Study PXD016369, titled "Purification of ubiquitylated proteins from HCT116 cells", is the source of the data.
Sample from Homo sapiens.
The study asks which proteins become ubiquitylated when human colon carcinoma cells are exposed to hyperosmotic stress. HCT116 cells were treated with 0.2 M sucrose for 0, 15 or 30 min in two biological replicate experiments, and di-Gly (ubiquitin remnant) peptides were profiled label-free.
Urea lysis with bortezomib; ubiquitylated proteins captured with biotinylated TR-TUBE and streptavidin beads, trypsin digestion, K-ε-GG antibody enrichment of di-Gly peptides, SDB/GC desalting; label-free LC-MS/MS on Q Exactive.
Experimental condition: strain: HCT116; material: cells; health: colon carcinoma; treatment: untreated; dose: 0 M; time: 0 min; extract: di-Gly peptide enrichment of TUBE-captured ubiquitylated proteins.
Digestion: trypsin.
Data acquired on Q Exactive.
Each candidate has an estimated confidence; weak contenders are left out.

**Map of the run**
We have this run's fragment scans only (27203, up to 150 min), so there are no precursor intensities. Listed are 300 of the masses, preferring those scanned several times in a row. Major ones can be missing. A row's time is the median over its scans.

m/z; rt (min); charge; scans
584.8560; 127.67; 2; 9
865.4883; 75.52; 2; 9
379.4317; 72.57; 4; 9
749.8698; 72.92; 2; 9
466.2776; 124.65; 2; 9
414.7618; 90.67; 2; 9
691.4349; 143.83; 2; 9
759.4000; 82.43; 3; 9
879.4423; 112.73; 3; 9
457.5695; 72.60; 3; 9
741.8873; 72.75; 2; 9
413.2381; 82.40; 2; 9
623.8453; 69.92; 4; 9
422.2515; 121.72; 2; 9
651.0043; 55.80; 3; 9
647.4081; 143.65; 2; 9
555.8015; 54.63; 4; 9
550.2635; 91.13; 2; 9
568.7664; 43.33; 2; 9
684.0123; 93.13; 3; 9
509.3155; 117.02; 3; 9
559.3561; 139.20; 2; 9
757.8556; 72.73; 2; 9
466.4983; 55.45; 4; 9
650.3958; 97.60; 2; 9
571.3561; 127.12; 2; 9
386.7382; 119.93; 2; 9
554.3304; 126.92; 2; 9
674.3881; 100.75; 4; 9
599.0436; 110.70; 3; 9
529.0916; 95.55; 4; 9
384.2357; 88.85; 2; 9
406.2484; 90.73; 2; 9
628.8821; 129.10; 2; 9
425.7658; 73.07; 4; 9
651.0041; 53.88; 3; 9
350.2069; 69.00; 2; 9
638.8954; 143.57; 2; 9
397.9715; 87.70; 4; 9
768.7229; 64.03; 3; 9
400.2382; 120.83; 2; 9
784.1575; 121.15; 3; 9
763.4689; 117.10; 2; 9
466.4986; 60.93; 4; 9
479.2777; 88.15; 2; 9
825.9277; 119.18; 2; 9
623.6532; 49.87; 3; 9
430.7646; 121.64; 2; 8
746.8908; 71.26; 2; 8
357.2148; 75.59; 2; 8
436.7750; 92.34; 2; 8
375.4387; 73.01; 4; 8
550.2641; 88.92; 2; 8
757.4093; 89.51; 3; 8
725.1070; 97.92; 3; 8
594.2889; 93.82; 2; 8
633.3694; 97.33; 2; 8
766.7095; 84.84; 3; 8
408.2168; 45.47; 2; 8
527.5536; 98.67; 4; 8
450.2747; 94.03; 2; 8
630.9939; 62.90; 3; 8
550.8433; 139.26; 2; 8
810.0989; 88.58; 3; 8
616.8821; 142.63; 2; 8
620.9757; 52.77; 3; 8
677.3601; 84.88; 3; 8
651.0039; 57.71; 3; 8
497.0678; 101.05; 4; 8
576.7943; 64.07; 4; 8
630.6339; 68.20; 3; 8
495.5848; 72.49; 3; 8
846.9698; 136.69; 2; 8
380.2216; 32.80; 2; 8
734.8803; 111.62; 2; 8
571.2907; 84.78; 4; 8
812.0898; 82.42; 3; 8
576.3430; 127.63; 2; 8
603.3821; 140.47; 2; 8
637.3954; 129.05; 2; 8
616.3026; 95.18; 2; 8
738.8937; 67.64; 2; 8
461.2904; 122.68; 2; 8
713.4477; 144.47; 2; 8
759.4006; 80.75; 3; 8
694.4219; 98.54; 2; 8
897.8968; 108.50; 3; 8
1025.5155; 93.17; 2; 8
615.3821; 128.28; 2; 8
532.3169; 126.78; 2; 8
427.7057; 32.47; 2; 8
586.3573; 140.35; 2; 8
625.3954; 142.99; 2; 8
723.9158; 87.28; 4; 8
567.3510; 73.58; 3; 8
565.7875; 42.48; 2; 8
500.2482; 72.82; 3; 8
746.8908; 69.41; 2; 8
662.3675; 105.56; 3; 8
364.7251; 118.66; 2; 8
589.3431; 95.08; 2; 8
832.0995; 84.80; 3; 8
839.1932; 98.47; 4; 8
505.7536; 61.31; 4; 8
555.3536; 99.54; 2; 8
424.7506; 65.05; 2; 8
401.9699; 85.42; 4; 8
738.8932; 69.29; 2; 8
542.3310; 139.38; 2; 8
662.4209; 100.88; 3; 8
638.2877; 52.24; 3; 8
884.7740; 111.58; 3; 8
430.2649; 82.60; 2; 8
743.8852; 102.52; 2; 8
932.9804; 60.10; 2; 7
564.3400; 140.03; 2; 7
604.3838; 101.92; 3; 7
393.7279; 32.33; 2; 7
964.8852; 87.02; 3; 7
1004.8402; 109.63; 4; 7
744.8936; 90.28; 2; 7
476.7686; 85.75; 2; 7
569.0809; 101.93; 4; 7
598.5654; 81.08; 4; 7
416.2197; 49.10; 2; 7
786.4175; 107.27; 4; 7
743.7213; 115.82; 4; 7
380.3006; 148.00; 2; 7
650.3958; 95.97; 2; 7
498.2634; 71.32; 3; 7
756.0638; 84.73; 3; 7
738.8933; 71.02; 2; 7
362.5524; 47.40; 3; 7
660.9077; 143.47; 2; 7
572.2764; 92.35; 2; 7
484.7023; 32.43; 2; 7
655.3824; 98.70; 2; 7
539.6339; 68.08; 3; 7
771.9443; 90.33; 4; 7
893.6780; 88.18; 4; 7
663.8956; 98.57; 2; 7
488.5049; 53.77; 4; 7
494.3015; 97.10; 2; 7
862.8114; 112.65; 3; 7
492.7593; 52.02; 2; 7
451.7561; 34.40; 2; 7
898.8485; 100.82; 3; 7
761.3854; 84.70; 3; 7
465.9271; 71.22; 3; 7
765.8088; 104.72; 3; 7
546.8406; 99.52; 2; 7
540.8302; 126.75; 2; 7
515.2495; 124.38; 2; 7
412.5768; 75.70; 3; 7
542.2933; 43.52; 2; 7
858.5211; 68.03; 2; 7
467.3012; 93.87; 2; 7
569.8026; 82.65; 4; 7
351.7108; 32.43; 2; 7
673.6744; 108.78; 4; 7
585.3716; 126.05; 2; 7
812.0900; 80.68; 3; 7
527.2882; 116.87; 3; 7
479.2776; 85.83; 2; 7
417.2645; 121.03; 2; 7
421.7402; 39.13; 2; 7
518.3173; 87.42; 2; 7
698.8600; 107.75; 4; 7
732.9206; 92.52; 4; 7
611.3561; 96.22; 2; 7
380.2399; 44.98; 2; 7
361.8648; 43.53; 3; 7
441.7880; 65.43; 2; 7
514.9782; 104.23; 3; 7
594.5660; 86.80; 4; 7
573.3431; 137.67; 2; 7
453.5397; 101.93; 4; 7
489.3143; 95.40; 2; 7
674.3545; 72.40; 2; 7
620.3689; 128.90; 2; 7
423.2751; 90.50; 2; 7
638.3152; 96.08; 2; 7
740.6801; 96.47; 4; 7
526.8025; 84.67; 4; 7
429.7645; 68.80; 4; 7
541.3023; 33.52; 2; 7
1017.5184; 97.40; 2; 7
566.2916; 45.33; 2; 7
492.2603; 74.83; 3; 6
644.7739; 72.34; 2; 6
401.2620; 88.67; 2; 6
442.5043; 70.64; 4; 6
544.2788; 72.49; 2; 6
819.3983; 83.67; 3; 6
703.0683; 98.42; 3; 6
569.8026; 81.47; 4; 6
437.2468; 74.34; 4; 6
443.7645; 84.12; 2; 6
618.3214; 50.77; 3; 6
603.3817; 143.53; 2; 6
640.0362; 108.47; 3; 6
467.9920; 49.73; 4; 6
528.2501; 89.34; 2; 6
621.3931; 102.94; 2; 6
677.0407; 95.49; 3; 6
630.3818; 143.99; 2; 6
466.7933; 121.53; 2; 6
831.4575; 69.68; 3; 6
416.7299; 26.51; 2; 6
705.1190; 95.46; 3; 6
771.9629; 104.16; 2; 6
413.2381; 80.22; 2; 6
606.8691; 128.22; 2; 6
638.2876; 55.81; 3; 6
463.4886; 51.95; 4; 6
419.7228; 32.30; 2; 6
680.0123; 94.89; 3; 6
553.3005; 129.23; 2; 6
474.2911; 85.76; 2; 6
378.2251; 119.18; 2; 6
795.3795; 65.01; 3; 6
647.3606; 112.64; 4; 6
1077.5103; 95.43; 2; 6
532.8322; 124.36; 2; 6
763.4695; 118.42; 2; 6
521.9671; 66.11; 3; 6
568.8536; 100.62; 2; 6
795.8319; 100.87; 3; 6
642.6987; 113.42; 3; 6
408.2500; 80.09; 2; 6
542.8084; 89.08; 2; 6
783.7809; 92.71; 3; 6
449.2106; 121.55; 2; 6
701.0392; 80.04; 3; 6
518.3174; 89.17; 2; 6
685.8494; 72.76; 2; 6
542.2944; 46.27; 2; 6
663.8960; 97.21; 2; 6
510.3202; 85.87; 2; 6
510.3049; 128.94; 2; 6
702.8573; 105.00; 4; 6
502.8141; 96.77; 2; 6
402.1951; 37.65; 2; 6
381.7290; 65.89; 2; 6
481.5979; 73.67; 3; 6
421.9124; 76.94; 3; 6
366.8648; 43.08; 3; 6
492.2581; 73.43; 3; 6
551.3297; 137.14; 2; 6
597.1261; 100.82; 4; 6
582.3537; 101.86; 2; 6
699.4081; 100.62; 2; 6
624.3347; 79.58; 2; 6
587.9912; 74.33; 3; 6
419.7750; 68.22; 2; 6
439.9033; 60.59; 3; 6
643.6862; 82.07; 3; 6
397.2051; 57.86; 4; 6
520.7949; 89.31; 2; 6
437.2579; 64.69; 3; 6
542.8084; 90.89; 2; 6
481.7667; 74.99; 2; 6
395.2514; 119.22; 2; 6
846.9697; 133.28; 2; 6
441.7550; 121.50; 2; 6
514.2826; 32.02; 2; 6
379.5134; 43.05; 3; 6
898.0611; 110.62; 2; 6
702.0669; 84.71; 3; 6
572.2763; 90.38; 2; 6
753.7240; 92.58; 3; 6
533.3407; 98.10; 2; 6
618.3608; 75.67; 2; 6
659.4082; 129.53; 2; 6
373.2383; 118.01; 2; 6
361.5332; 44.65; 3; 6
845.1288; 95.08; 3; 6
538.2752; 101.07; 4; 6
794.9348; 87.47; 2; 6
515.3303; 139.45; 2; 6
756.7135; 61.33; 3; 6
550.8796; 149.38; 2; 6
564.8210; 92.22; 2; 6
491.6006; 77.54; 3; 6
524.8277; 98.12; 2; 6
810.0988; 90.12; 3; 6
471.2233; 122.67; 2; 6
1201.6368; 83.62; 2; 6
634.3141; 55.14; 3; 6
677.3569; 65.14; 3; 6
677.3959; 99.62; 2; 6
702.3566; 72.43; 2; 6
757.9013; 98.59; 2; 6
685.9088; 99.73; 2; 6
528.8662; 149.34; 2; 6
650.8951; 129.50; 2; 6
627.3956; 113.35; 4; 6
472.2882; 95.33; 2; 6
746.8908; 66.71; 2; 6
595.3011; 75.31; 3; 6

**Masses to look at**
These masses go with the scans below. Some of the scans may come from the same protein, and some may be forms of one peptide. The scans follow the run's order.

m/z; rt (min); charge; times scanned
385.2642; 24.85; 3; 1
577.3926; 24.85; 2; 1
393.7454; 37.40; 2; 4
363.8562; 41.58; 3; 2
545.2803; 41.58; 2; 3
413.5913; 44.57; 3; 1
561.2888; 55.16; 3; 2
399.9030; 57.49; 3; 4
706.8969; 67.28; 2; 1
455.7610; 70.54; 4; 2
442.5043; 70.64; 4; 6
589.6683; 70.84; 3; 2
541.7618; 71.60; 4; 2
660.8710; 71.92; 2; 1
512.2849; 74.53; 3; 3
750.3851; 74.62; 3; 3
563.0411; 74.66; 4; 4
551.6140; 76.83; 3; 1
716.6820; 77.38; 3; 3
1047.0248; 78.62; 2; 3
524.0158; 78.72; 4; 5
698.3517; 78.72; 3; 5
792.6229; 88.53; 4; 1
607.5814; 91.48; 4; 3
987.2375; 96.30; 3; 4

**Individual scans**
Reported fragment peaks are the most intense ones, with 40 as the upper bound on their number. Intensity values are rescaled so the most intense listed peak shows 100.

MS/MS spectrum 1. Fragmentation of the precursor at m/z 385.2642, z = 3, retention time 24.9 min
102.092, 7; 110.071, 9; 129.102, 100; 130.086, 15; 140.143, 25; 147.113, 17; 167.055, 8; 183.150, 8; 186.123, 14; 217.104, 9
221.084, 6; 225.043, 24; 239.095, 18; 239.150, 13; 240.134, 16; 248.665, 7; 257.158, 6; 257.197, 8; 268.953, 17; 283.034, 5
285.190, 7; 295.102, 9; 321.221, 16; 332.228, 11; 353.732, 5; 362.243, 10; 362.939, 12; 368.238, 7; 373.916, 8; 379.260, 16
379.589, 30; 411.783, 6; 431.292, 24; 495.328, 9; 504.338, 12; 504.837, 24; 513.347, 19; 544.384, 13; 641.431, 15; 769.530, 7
Fragment assignments: {"y(1)": 147.113, "y(3)": 332.228, "y(4)": 431.292, "y(5)": 544.384, "y(6)": 641.431, "y(6) 2+": 321.221, "y(7)": 769.530, "b(2)": 257.158, "b(4)": 513.347, "b(6) 2+": 362.243, "b(7) 2+": 411.783, "b(9) 2+": 504.338, "y(1)-H2O": 129.102, "y(1)-NH3": 130.086, "y(2)-H2O": 257.197, "y(9)-NH3 2+": 504.837, "b(2)-H2O": 239.150, "b(2)-NH3": 240.134, "b(4)-NH3 2+": 248.665, "b(6)-NH3 2+": 353.732, "b(9)-H2O 2+": 495.328, "precursor-H2O 3+": 379.260, "precursor-NH3 3+": 379.589, "int. GK": 186.123, "int. VGK": 285.190}
Hits:
#1 KQKKPLVGKK (99%)
Protein: Large ribosomal subunit protein uL4 (RPL4, P36578)

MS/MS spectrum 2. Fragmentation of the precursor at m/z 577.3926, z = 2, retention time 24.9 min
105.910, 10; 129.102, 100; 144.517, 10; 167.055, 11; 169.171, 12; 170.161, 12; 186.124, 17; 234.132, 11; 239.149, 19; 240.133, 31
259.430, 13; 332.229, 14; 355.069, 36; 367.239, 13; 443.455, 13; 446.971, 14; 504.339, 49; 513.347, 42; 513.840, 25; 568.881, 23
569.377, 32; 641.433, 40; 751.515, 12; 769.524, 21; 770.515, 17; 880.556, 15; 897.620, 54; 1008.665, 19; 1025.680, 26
Same neutral mass as scan 1, in a different charge state and at about the same time. Shared peaks include scan 1's b(4), b(9) 2+, y(3), y(6) and y(7).
Fragment assignments: {"y(3)": 332.229, "y(6)": 641.433, "y(7)": 769.524, "y(8)": 897.620, "y(9)": 1025.680, "b(4)": 513.347, "b(9) 2+": 504.339, "y(1)-H2O": 129.102, "y(9)-NH3": 1008.665, "b(2)-H2O": 239.149, "b(2)-NH3": 240.133, "b(3)-H2O": 367.239, "precursor-NH3 2+": 568.881, "int. GK": 186.124, "precursor-NH3 2+ isotope": 569.377}
Hits:
#1 KQKKPLVGKK (99%)
Protein: Large ribosomal subunit protein uL4 (RPL4, P36578)

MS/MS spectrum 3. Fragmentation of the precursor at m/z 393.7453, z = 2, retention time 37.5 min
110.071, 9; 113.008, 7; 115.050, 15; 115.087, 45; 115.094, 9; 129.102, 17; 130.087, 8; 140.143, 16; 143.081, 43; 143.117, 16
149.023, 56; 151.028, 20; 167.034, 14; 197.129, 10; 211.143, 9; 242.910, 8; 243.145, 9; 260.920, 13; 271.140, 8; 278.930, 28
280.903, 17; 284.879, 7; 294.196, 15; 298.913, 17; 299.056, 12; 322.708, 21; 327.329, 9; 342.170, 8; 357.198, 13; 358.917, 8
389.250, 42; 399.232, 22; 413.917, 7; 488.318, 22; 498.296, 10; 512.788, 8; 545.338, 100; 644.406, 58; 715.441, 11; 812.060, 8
Fragment assignments: {"y(2)": 389.250, "y(3)": 488.318, "y(4)": 545.338, "y(5)": 644.406, "y(5) 2+": 322.708, "y(6)": 715.441, "b(2)": 143.081, "y(1)-H2O": 129.102, "y(1)-NH3": 130.087, "a(2)": 115.087, "int. GVK[+114.0429]": 399.232}
Hits:
#1 AAVGVK[+114.0429]K (98%)
Protein: Large ribosomal subunit protein uL4 (RPL4, P36578)

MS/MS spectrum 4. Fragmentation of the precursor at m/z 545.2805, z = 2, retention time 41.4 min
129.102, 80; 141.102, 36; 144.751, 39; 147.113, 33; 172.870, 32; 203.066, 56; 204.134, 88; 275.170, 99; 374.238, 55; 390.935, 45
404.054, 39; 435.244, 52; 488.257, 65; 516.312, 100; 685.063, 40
Fragment assignments: {"y(1)": 147.113, "y(2)": 204.134, "y(3)": 275.170, "y(4)": 374.238, "y(6)": 516.312, "b(2)": 203.066, "y(1)-H2O": 129.102, "y(8)-H2O 2+": 435.244}
Hits:
#1 SDEK[+114.0429]AAVAGK (99%)
Protein: Large ribosomal subunit protein uL4 (RPL4, P36578)

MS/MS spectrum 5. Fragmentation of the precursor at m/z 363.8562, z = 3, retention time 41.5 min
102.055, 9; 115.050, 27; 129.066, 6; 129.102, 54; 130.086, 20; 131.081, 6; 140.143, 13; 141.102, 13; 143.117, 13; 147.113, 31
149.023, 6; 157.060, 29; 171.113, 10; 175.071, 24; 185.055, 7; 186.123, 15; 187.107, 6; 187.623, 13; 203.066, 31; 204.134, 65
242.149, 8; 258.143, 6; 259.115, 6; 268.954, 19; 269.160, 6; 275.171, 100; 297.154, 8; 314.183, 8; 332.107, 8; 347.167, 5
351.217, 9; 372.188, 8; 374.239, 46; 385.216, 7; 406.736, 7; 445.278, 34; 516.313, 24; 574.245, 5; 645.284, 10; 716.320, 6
The same neutral mass as scan 4, in a different charge state and at about the same time. The peaks in common include scan 4's b(2), y(1), y(2), y(3), y(4) and y(6).
Fragment assignments: {"y(1)": 147.113, "y(2)": 204.134, "y(3)": 275.171, "y(4)": 374.239, "y(4) 2+": 187.623, "y(5)": 445.278, "y(6)": 516.313, "b(2)": 203.066, "b(3)": 332.107, "b(4)": 574.245, "b(5)": 645.284, "b(6)": 716.320, "y(1)-H2O": 129.102, "y(1)-NH3": 130.086, "y(2)-H2O": 186.123, "y(2)-NH3": 187.107, "y(3)-NH3": 258.143, "b(2)-H2O": 185.055, "a(2)": 175.071, "int. AG": 129.066, "int. AV-CO": 143.117, "int. AV": 171.113, "int. AAV": 242.149, "int. K[+114.0429]A": 314.183, "int. EK[+114.0429]": 372.188, "int. K[+114.0429]AA": 385.216, "immonium E": 102.055}
Hits:
#1 SDEK[+114.0429]AAVAGK (99%)
Protein: Large ribosomal subunit protein uL4 (RPL4, P36578)

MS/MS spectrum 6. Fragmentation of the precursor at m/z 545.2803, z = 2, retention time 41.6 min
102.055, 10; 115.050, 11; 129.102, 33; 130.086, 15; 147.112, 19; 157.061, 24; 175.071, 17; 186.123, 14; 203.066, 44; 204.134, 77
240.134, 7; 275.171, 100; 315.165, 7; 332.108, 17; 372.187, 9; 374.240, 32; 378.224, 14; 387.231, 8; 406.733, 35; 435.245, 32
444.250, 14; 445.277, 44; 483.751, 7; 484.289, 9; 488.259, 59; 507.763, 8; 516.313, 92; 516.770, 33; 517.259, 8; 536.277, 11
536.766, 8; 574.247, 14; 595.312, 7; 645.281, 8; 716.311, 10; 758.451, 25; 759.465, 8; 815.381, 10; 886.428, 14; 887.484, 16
The same precursor as scan 4 and at about the same time. Shared peaks include scan 4's b(2), y(1), y(2), y(3), y(4) and y(6).
Fragment assignments: {"y(1)": 147.112, "y(2)": 204.134, "y(3)": 275.171, "y(4)": 374.240, "y(5)": 445.277, "y(6)": 516.313, "y(7)": 758.451, "y(8)": 887.484, "y(8) 2+": 444.250, "b(2)": 203.066, "b(3)": 332.108, "b(4)": 574.247, "b(5)": 645.281, "b(7)": 815.381, "b(8)": 886.428, "y(1)-H2O": 129.102, "y(1)-NH3": 130.086, "y(2)-H2O": 186.123, "y(8)-H2O 2+": 435.245, "a(2)": 175.071, "precursor-H2O 2+": 536.277, "precursor-NH3 2+": 536.766, "int. EK[+114.0429]": 372.187, "int. K[+114.0429]AAV": 484.289, "immonium E": 102.055}
Hits:
#1 SDEK[+114.0429]AAVAGK (99%)
Protein: Large ribosomal subunit protein uL4 (RPL4, P36578)

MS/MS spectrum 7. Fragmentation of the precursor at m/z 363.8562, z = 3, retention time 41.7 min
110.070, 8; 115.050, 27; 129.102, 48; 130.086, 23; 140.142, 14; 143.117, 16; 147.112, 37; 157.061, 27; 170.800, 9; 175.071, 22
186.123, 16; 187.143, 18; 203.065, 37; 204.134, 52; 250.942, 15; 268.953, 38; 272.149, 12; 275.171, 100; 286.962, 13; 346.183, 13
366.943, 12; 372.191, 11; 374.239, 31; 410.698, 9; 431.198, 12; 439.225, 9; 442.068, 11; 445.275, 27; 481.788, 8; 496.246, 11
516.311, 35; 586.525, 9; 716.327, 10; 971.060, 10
Same precursor as scan 5 and at about the same time. Recurring here: scan 5's b(2), y(1), y(2), y(3), y(4), y(5) and y(6).
Fragment assignments: {"y(1)": 147.112, "y(2)": 204.134, "y(3)": 275.171, "y(4)": 374.239, "y(5)": 445.275, "y(6)": 516.311, "b(2)": 203.065, "y(1)-H2O": 129.102, "y(1)-NH3": 130.086, "y(2)-H2O": 186.123, "a(2)": 175.071}
Hits:
#1 SDEK[+114.0429]AAVAGK (99%)
Protein: Large ribosomal subunit protein uL4 (RPL4, P36578)

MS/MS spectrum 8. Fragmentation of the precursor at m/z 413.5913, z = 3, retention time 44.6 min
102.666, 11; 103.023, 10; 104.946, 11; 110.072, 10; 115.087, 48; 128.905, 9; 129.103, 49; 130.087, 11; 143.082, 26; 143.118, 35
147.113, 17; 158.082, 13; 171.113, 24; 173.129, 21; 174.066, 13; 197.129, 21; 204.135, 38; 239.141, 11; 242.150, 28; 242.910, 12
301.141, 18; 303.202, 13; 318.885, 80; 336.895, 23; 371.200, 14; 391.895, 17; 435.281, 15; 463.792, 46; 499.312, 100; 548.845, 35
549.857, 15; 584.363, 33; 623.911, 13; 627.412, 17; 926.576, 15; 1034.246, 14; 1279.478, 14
Fragment assignments: {"y(1)": 147.113, "y(2)": 204.135, "y(3)": 303.202, "y(6)": 627.412, "y(7) 2+": 435.281, "y(8)": 926.576, "y(8) 2+": 463.792, "y(9) 2+": 499.312, "y(10) 2+": 548.845, "y(11) 2+": 584.363, "b(2)": 143.082, "b(3)": 242.150, "y(1)-H2O": 129.103, "y(1)-NH3": 130.087, "a(2)": 115.087, "int. AV-CO": 143.118, "int. AV": 171.113, "int. PV": 197.129}
Hits:
#1 AAVAGK[+114.0429]KPVVGK (95%)
Protein: Large ribosomal subunit protein uL4 (RPL4, P36578)

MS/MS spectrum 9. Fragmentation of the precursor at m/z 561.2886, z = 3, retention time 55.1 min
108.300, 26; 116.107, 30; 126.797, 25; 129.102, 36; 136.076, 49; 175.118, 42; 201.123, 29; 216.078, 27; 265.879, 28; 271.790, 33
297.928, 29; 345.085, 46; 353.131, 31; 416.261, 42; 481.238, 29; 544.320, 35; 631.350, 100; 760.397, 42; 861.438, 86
Fragment assignments: {"y(1)": 175.118, "y(3)": 416.261, "y(4)": 544.320, "y(5)": 631.350, "y(6)": 760.397, "y(7)": 861.438, "b(2)": 201.123, "immonium Y": 136.076}
Hits:
#1 ISK[+114.0429]YSQTESQQIR (99%)
Protein: Polyamine-transporting ATPase 13A3 (ATP13A3, Q9H7F0)

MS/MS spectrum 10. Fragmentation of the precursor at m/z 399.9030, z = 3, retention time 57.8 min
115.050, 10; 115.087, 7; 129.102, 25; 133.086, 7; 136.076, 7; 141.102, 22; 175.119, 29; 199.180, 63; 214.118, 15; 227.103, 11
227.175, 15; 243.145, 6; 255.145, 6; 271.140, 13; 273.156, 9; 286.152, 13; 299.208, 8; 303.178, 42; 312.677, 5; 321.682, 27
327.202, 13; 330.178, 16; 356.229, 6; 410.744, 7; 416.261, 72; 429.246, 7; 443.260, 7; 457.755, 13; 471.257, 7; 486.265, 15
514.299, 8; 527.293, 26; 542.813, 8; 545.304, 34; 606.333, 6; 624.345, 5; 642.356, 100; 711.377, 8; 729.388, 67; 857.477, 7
Fragment assignments: {"y(1)": 175.119, "y(2)": 303.178, "y(3)": 416.261, "y(4)": 545.304, "y(4) 2+": 273.156, "y(5)": 642.356, "y(5) 2+": 321.682, "y(6)": 729.388, "y(7) 2+": 486.265, "y(8) 2+": 542.813, "b(2)": 227.175, "b(5) 2+": 327.202, "y(2)-NH3": 286.152, "y(4)-H2O": 527.293, "y(5)-H2O": 624.345, "y(5)-H2O 2+": 312.677, "y(6)-H2O": 711.377, "a(2)": 199.180, "int. PE": 227.103, "int. K[+114.0429]S": 330.178, "int. LK[+114.0429]": 356.229, "int. LK[+114.0429]S": 443.260}
Hits:
#1 ILK[+114.0429]SPEIQR (99%)
Protein: Large ribosomal subunit protein uL4 (RPL4, P36578)

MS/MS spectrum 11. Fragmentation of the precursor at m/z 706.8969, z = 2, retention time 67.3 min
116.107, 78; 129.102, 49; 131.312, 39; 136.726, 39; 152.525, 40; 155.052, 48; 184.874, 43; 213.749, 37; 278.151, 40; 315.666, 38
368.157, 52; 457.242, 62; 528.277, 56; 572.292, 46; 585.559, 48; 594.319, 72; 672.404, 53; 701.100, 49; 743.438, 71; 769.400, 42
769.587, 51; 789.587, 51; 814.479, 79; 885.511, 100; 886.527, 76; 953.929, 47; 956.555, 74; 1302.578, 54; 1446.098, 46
Fragment assignments: {"y(7)": 672.404, "y(8)": 743.438, "y(9)": 814.479, "y(10)": 885.511, "y(11)": 956.555, "b(3)": 457.242, "b(4)": 528.277, "y(1)-H2O": 129.102}
Hits:
#1 VDK[+114.0429]AAAAAAALQAK (90%)
Protein: Large ribosomal subunit protein uL4 (RPL4, P36578)

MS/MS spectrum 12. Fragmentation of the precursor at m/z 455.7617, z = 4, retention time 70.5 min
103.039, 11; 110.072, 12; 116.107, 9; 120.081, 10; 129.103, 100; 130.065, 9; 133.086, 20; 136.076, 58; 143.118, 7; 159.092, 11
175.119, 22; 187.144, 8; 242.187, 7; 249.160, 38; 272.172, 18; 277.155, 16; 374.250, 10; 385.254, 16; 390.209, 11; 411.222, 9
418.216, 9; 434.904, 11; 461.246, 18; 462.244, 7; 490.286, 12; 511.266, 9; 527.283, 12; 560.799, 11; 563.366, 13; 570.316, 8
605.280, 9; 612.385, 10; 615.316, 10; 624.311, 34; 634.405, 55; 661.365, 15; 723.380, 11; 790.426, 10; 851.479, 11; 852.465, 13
Fragment assignments: {"y(1)": 175.119, "y(3)": 390.209, "y(4)": 461.246, "y(5)": 624.311, "y(6)": 723.380, "y(7)": 851.479, "y(8) 2+": 490.286, "y(11) 2+": 661.365, "b(2)": 242.187, "immonium Y": 136.076, "immonium W": 159.092}
Hits:
#1 LKAWNDIKKVYASQR (99%)
Protein: Large ribosomal subunit protein uL4 (RPL4, P36578)

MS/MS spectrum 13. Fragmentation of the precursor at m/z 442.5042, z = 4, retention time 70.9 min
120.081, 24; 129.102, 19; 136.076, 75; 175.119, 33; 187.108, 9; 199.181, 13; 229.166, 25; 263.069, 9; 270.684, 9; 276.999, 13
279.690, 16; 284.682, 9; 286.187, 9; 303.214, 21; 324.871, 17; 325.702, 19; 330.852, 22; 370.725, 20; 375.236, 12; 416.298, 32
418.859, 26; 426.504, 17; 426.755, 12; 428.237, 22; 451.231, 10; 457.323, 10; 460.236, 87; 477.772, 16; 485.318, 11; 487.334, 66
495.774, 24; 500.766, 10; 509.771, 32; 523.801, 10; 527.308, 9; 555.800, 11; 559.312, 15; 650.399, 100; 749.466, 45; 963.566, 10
Fragment assignments: {"y(1)": 175.119, "y(2)": 303.214, "y(3)": 416.298, "y(4)": 487.334, "y(5)": 650.399, "y(5) 2+": 325.702, "y(6)": 749.466, "y(6) 2+": 375.236, "y(8)": 963.566, "y(9) 2+": 555.800, "y(11) 3+": 428.237, "b(4)": 485.318, "b(8) 2+": 460.236, "b(9) 2+": 509.771, "b(10) 2+": 559.312, "y(2)-NH3": 286.187, "y(9)-CH4SO 2+": 523.801, "b(5)-H2O 2+": 284.682, "b(9)-H2O 2+": 500.766, "a(4)": 457.323, "precursor-CH4SO 4+": 426.504, "int. M[+15.9949]D": 263.069, "immonium Y": 136.076, "precursor-CH4SO 4+ isotope": 426.755}
Hits:
#1 RKTVTAM[+15.9949]DVVYALKR (99%)
Protein: Histone H4 (H4C1, P62805)

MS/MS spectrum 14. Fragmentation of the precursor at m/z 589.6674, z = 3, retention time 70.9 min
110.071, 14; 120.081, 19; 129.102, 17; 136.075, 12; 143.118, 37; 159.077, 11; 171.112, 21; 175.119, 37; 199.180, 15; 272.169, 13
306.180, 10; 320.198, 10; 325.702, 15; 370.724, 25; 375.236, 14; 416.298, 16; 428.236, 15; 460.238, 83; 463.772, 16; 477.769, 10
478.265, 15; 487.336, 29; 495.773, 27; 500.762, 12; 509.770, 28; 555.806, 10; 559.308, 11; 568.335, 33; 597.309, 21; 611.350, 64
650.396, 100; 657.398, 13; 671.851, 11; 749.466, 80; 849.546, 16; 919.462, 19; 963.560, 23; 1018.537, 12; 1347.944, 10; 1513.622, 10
Same neutral mass as scan 13, at another charge and at about the same time. Recurring here: scan 13's y(3), y(4), y(5), y(5) 2+, y(6), y(6) 2+, y(8) and y(9) 2+.
Fragment assignments: {"y(1)": 175.119, "y(3)": 416.298, "y(4)": 487.336, "y(5)": 650.396, "y(5) 2+": 325.702, "y(6)": 749.466, "y(6) 2+": 375.236, "y(8)": 963.560, "y(9) 2+": 555.806, "b(6)": 657.398, "b(8)": 919.462, "b(8) 2+": 460.238, "b(9)": 1018.537, "b(9) 2+": 509.770, "b(10) 2+": 559.308, "b(6)-H2O 2+": 320.198, "b(9)-H2O 2+": 500.762, "precursor-CH4SO 3+": 568.335, "immonium Y": 136.075}
Hits:
#1 RKTVTAM[+15.9949]DVVYALKR (99%)
Protein: Histone H4 (H4C1, P62805)

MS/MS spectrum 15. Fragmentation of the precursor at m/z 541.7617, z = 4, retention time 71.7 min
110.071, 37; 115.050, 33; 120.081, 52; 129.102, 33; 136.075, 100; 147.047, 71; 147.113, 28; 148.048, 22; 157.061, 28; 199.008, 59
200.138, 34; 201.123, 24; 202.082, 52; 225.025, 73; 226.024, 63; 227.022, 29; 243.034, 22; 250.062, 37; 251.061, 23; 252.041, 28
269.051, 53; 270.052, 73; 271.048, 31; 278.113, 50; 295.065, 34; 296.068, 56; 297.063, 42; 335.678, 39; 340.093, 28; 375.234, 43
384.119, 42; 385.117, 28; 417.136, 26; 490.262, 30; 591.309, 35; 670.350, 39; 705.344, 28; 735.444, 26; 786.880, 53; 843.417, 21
Fragment assignments: {"y(3)": 375.234, "y(4)": 490.262, "y(5)": 591.309, "y(6)": 705.344, "y(12) 2+": 786.880, "y(13) 2+": 843.417, "b(2)": 202.082, "immonium H": 110.071, "immonium Y": 136.075}
Hits:
#1 SNYNLPMHK[+114.0429]M[+15.9949]INTDLSR (55%)
#2 SNYNLPM[+15.9949]HK[+114.0429]MINTDLSR (35%)
Protein: Large ribosomal subunit protein uL4 (RPL4, P36578)

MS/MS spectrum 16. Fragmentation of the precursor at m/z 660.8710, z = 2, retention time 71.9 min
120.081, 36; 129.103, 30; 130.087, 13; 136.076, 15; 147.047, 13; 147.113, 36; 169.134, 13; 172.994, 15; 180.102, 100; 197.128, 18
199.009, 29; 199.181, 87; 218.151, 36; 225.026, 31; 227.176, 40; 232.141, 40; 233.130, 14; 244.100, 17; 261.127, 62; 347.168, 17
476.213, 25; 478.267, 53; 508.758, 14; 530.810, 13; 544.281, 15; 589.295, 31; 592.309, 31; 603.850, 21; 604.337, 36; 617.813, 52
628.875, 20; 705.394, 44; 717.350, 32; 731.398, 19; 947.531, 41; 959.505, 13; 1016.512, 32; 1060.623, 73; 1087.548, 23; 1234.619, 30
Fragment assignments: {"y(1)": 147.113, "y(2)": 218.151, "y(4)": 478.267, "y(5)": 592.309, "y(6)": 705.394, "y(7)": 947.531, "y(8)": 1060.623, "y(8) 2+": 530.810, "y(9) 2+": 604.337, "b(2)": 261.127, "y(1)-H2O": 129.103, "y(1)-NH3": 130.087, "b(2)-CH4SO": 197.128, "a(2)": 233.130, "precursor-CH4SO 2+": 628.875, "immonium Y": 136.076}
Hits:
#1 IM[+15.9949]LK[+114.0429]LNPYAK (99%)
Protein: Large ribosomal subunit protein uL4 (RPL4, P36578)

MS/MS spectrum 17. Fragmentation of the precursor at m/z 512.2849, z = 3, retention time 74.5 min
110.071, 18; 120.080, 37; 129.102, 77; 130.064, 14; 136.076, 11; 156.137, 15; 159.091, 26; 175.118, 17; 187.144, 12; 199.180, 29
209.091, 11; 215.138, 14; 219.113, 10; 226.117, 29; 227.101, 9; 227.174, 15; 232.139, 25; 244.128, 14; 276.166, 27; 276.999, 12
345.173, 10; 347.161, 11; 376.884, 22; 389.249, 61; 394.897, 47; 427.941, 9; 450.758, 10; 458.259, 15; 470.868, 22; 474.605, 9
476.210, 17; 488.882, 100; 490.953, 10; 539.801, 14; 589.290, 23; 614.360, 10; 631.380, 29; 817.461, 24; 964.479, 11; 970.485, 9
Fragment assignments: {"y(1)": 175.118, "y(2)": 276.166, "y(3)": 389.249, "y(4)": 631.380, "y(5)": 817.461, "b(2)": 244.128, "b(3)": 345.173, "b(4)": 458.259, "y(4)-NH3": 614.360, "b(2)-H2O": 226.117, "b(2)-NH3": 227.101, "precursor-CH4SO 3+": 490.953, "immonium W": 159.091}
Hits:
#1 DKTIIM[+15.9949]WK[+114.0429]LTR (98%)
Protein: Small ribosomal subunit protein RACK1 (RACK1, P63244)

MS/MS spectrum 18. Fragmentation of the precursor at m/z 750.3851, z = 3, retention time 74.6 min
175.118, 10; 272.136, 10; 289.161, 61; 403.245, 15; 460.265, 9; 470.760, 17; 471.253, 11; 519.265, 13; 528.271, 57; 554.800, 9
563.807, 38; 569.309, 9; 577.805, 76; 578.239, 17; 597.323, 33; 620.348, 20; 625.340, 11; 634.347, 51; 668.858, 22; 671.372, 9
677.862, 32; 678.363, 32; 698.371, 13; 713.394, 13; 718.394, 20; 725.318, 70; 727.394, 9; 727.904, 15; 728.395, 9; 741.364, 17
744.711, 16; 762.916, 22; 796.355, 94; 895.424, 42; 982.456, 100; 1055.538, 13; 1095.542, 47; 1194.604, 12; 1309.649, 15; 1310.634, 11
Fragment assignments: {"y(1)": 175.118, "y(2)": 289.161, "y(6)": 725.318, "y(7)": 796.355, "y(8)": 895.424, "y(9)": 982.456, "y(10)": 1095.542, "y(11)": 1194.604, "b(3)": 403.245, "b(4)": 460.265, "b(5)": 597.323, "b(6)": 698.371, "b(7) 2+": 470.760, "b(8)": 1055.538, "b(8) 2+": 528.271, "b(9) 2+": 577.805, "b(10) 2+": 634.347, "b(11) 2+": 677.862, "b(12) 2+": 727.394, "b(13) 2+": 762.916, "y(2)-NH3": 272.136, "b(8)-H2O 2+": 519.265, "b(10)-H2O 2+": 625.340, "b(11)-H2O 2+": 668.858, "b(12)-H2O 2+": 718.394, "precursor-NH3 3+": 744.711, "b(11) 2+ isotope": 678.363}
Hits:
#1 RFVGHTK[+114.0429]DVLSVAFSSDNR (99%)
Protein: Small ribosomal subunit protein RACK1 (RACK1, P63244)

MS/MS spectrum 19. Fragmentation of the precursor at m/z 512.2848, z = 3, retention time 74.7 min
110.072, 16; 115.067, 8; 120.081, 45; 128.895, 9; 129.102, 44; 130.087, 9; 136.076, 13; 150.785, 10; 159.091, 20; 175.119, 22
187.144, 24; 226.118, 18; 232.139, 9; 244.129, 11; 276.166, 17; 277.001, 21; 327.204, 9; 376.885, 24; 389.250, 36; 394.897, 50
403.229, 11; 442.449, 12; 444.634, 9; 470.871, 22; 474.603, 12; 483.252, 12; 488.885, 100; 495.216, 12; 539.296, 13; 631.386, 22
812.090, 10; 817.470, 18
Same precursor as scan 17 and at about the same time. The peaks in common include that scan's b(2), y(1), y(2), y(3), y(4) and y(5).
Fragment assignments: {"y(1)": 175.119, "y(2)": 276.166, "y(3)": 389.250, "y(4)": 631.386, "y(5)": 817.470, "y(7) 2+": 539.296, "b(2)": 244.129, "b(2)-H2O": 226.118, "immonium W": 159.091}
Hits:
#1 DKTIIM[+15.9949]WK[+114.0429]LTR (98%)
Protein: Small ribosomal subunit protein RACK1 (RACK1, P63244)

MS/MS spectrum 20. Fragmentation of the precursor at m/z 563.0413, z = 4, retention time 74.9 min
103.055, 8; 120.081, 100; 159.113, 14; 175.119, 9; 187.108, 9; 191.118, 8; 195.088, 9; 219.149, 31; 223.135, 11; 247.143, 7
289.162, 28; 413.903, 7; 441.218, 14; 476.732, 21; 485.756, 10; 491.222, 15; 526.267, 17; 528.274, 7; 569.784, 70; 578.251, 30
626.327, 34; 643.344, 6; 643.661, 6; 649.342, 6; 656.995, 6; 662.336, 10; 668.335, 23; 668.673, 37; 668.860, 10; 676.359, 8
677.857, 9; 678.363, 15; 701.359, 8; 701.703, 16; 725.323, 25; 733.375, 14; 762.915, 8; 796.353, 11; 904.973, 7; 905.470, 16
The same neutral mass and time as scan 18, whose b(8) 2+, b(11) 2+, b(13) 2+, y(2), y(6) and y(7) recur. So it is probably the same peptide, though this scan can't settle it alone.
Fragment assignments: -
Hits: not identified

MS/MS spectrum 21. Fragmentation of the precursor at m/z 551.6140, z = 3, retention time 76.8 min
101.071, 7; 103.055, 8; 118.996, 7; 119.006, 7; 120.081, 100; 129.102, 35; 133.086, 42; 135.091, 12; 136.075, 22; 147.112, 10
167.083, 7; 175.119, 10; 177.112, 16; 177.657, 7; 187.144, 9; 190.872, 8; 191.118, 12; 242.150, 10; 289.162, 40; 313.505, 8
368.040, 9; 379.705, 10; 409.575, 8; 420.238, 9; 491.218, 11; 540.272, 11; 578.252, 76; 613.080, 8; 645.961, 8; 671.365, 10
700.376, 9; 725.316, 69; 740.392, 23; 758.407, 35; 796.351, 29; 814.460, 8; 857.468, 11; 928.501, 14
Compared with scan 18, this peptide measures about 596.31 Da lighter. The peaks in common include scan 18's y(1), y(2), y(6) and y(7). Moved by the same mass, divided by the ion's charge: that scan's b(11) 2+ to 379.705 (b(6) 2+ here).
Fragment assignments: {"y(1)": 175.119, "y(2)": 289.162, "y(4)": 491.218, "y(5)": 578.252, "y(6)": 725.316, "y(7)": 796.351, "b(5)": 671.365, "b(6)": 758.407, "b(6) 2+": 379.705, "b(7)": 857.468, "b(8)": 928.501, "b(4)-H2O": 540.272, "b(6)-H2O": 740.392, "b(7)-H2O 2+": 420.238, "immonium F": 120.081}
Hits:
#1 TK[+114.0429]DVLSVAFSSDNR (99%)
Protein: Small ribosomal subunit protein RACK1 (RACK1, P63244)

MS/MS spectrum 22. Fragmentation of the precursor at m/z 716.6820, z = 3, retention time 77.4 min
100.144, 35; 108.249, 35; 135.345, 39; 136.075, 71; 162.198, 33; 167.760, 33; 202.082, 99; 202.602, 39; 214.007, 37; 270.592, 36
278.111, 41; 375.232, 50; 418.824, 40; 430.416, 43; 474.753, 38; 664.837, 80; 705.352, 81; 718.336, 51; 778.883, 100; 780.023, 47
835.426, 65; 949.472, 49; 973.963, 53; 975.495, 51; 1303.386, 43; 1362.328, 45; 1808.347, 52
Fragment assignments: {"y(3)": 375.232, "y(6)": 705.352, "y(8)": 949.472, "y(10) 2+": 664.837, "y(12) 2+": 778.883, "y(13) 2+": 835.426, "b(2)": 202.082, "int. NY": 278.111, "immonium Y": 136.075}
Hits:
#1 SNYNLPMHK[+114.0429]MINTDLSR (90%)
Protein: Large ribosomal subunit protein uL4 (RPL4, P36578)

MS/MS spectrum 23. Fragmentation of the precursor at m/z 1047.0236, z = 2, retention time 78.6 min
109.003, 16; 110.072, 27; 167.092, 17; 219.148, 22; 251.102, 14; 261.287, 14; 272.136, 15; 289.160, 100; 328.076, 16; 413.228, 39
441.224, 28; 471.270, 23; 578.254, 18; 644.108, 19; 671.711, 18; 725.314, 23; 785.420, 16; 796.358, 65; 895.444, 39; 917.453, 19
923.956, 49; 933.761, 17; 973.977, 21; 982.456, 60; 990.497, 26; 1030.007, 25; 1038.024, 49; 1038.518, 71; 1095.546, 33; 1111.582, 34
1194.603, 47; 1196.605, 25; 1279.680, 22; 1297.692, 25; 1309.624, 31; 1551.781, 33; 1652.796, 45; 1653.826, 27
Compared with scan 18, the neutral mass is about 156.10 Da lighter. Recurring here: that scan's y(2), y(6), y(7), y(8), y(9), y(10) and y(11). Shifted by that mass: that scan's b(5) to 441.224 (b(4) here).
Fragment assignments: {"y(2)": 289.160, "y(5)": 578.254, "y(6)": 725.314, "y(7)": 796.358, "y(8)": 895.444, "y(9)": 982.456, "y(10)": 1095.546, "y(11)": 1194.603, "y(12)": 1309.624, "y(13)": 1551.781, "y(14)": 1652.796, "y(16) 2+": 923.956, "b(4)": 441.224, "b(9)": 1111.582, "b(11)": 1297.692, "y(2)-NH3": 272.136, "b(11)-H2O": 1279.680, "a(2)": 219.148, "a(4)": 413.228, "precursor-H2O 2+": 1038.024, "precursor-NH3 2+": 1038.518, "immonium H": 110.072}
Hits:
#1 FVGHTK[+114.0429]DVLSVAFSSDNR (99%)
Protein: Small ribosomal subunit protein RACK1 (RACK1, P63244)

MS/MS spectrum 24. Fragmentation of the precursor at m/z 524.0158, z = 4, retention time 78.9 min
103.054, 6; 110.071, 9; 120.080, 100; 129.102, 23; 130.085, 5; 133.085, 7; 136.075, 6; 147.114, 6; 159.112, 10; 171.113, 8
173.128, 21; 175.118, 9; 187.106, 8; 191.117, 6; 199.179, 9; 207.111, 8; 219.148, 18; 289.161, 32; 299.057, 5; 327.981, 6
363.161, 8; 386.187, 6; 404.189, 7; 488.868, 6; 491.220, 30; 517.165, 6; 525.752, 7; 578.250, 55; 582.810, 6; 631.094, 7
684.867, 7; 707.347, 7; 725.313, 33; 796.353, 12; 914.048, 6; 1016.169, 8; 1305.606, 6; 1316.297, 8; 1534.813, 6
Same neutral mass as scan 23, in a different charge state and at about the same time. Shared peaks include that scan's y(2), y(5), y(6) and y(7).
Fragment assignments: {"y(1)": 175.118, "y(2)": 289.161, "y(3)": 404.189, "y(4)": 491.220, "y(5)": 578.250, "y(6)": 725.313, "y(6) 2+": 363.161, "y(7)": 796.353, "b(12) 2+": 684.867, "a(2)": 219.148, "int. SV-CO": 159.112, "int. VA": 171.113, "int. SV": 187.106, "immonium H": 110.071, "immonium F": 120.080}
Hits:
#1 FVGHTK[+114.0429]DVLSVAFSSDNR (90%)
Protein: Small ribosomal subunit protein RACK1 (RACK1, P63244)

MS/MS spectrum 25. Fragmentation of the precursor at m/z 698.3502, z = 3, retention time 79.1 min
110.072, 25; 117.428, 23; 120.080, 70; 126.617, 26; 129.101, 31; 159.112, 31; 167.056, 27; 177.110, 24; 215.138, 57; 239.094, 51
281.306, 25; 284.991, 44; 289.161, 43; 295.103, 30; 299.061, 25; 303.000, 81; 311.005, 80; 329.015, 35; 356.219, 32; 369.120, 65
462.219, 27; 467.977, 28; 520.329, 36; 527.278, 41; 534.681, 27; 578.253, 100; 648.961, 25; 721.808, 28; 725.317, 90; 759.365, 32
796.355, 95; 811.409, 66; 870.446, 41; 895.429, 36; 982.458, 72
The same neutral mass as scan 23, at another charge. Recurring here: that scan's y(2), y(5), y(6), y(7), y(8) and y(9).
Fragment assignments: {"y(2)": 289.161, "y(5)": 578.253, "y(6)": 725.317, "y(7)": 796.355, "y(8)": 895.429, "y(9)": 982.458, "immonium H": 110.072, "immonium F": 120.080}
Hits:
#1 FVGHTK[+114.0429]DVLSVAFSSDNR (90%)
Protein: Small ribosomal subunit protein RACK1 (RACK1, P63244)

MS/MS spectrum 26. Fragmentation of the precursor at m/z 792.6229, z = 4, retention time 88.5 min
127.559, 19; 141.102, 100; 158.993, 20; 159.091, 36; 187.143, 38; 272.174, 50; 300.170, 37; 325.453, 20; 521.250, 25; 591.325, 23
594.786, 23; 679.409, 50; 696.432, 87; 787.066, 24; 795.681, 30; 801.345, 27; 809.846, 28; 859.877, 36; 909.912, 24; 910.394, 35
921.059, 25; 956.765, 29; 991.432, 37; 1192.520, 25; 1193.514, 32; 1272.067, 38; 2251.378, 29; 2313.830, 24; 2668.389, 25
Fragment assignments: {"y(4)": 521.250, "y(13) 2+": 809.846, "y(15) 2+": 909.912, "y(16) 2+": 991.432, "y(18) 2+": 1192.520, "y(23) 3+": 956.765, "b(2)": 300.170, "y(13)-NH3 2+": 801.345, "a(2)": 272.174, "immonium W": 159.091}
Hits:
#1 LWNTLGVC[+57.0215]K[+114.0429]YTVQDESHSEWVSC[+57.0215]VR (90%)
Protein: Small ribosomal subunit protein RACK1 (RACK1, P63244)

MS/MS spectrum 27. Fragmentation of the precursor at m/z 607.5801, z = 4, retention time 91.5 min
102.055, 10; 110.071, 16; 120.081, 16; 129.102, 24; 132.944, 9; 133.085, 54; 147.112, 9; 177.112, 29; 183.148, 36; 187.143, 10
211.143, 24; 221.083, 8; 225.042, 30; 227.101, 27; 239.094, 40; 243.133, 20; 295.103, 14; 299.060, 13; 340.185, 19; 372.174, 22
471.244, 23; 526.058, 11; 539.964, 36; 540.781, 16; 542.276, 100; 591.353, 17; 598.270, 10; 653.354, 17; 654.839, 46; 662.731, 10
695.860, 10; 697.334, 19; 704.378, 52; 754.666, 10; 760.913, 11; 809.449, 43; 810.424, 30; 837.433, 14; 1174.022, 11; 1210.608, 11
Fragment assignments: {"y(1)": 147.112, "y(6)": 837.433, "y(8) 2+": 540.781, "y(10) 2+": 654.839, "y(11) 2+": 704.378, "y(12) 2+": 760.913, "y(13) 2+": 809.449, "y(13) 3+": 539.964, "b(2)": 243.133, "b(3)": 372.174, "b(4)": 471.244, "b(6)": 697.334, "b(7)": 810.424, "y(1)-H2O": 129.102, "y(11)-NH3 2+": 695.860, "int. PEL": 340.185, "immonium E": 102.055}
Hits:
#1 IEEVPELPLVVEDKVEGYK[+114.0429]K (85%)
#2 IEEVPELPLVVEDK[+114.0429]VEGYKK (10%)
Protein: Large ribosomal subunit protein uL4 (RPL4, P36578)

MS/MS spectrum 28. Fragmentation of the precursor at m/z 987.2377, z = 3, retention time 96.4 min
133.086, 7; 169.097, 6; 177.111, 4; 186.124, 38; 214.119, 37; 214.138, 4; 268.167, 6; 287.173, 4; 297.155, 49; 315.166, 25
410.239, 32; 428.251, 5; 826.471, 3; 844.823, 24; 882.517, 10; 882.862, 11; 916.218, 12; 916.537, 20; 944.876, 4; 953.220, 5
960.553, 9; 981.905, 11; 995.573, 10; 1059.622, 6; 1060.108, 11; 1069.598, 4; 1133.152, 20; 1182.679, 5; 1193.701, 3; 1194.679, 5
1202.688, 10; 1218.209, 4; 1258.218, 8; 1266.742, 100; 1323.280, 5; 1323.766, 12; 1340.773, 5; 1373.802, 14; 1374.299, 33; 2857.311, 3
Fragment assignments: {"y(11)": 1340.773, "y(17) 2+": 995.573, "y(18) 2+": 1059.622, "y(19) 2+": 1133.152, "y(20) 2+": 1182.679, "y(21) 2+": 1218.209, "y(22) 2+": 1266.742, "y(23) 2+": 1323.280, "y(23) 3+": 882.517, "y(24) 2+": 1373.802, "b(2)": 214.119, "b(3)": 315.166, "b(4)": 428.251, "b(17) 2+": 916.537, "y(11)-NH3": 1323.766, "y(22)-NH3 2+": 1258.218, "b(3)-H2O": 297.155, "b(4)-H2O": 410.239, "a(2)": 186.124, "a(3)": 287.173, "int. PA": 169.097, "int. PAV": 268.167, "y(24) 2+ isotope": 1374.299}
Hits:
#1 NVTLPAVFKAPIRPDIVNFVHTNLRK (90%)
Protein: Large ribosomal subunit protein uL4 (RPL4, P36578)

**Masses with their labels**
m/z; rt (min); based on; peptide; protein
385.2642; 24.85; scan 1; KQKKPLVGKK; RPL4
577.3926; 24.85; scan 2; KQKKPLVGKK; RPL4
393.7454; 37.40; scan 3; AAVGVK[+114.0429]K; RPL4
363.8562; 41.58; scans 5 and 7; SDEK[+114.0429]AAVAGK; RPL4
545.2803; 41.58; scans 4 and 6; SDEK[+114.0429]AAVAGK; RPL4
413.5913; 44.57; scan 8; AAVAGK[+114.0429]KPVVGK; RPL4
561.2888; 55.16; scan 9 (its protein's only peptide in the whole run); ISK[+114.0429]YSQTESQQIR; ATP13A3 (rests on one peptide)
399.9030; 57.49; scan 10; ILK[+114.0429]SPEIQR; RPL4
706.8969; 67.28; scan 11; VDK[+114.0429]AAAAAAALQAK; RPL4
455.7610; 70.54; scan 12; LKAWNDIKKVYASQR; RPL4
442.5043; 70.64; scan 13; RKTVTAM[+15.9949]DVVYALKR; H4C1
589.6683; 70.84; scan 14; RKTVTAM[+15.9949]DVVYALKR; H4C1
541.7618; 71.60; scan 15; SNYNLPMHK[+114.0429]M[+15.9949]INTDLSR (site uncertain); RPL4
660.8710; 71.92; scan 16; IM[+15.9949]LK[+114.0429]LNPYAK; RPL4
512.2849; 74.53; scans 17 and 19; DKTIIM[+15.9949]WK[+114.0429]LTR; RACK1
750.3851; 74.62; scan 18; RFVGHTK[+114.0429]DVLSVAFSSDNR; RACK1
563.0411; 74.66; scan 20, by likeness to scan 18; RFVGHTK[+114.0429]DVLSVAFSSDNR; RACK1
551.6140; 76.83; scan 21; TK[+114.0429]DVLSVAFSSDNR; RACK1
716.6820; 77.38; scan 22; SNYNLPMHK[+114.0429]MINTDLSR; RPL4
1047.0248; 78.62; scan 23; FVGHTK[+114.0429]DVLSVAFSSDNR; RACK1
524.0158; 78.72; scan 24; FVGHTK[+114.0429]DVLSVAFSSDNR; RACK1
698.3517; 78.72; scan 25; FVGHTK[+114.0429]DVLSVAFSSDNR; RACK1
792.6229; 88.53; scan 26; LWNTLGVC[+57.0215]K[+114.0429]YTVQDESHSEWVSC[+57.0215]VR; RACK1
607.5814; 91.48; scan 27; IEEVPELPLVVEDKVEGYK[+114.0429]K (site uncertain); RPL4
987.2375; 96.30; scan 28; NVTLPAVFKAPIRPDIVNFVHTNLRK; RPL4

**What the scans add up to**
- Scans 1, 2, 3, 4, 5, 6, 7, 8, 10, 11, 12, 15, 16, 22, 27 and 28: 11 peptides of Large ribosomal subunit protein uL4 (RPL4, P36578). These scans cover residues 21-46, 144-163, 174-188, 275-300, 324-333, 351-380 and 385-400 of its 427 residues.
- Scans 17, 18, 19, 21, 23, 24, 25 and 26: 5 peptides of Small ribosomal subunit protein RACK1 (RACK1, P63244). These scans cover residues 37-47, 100-118 and 131-155 of its 317 residues.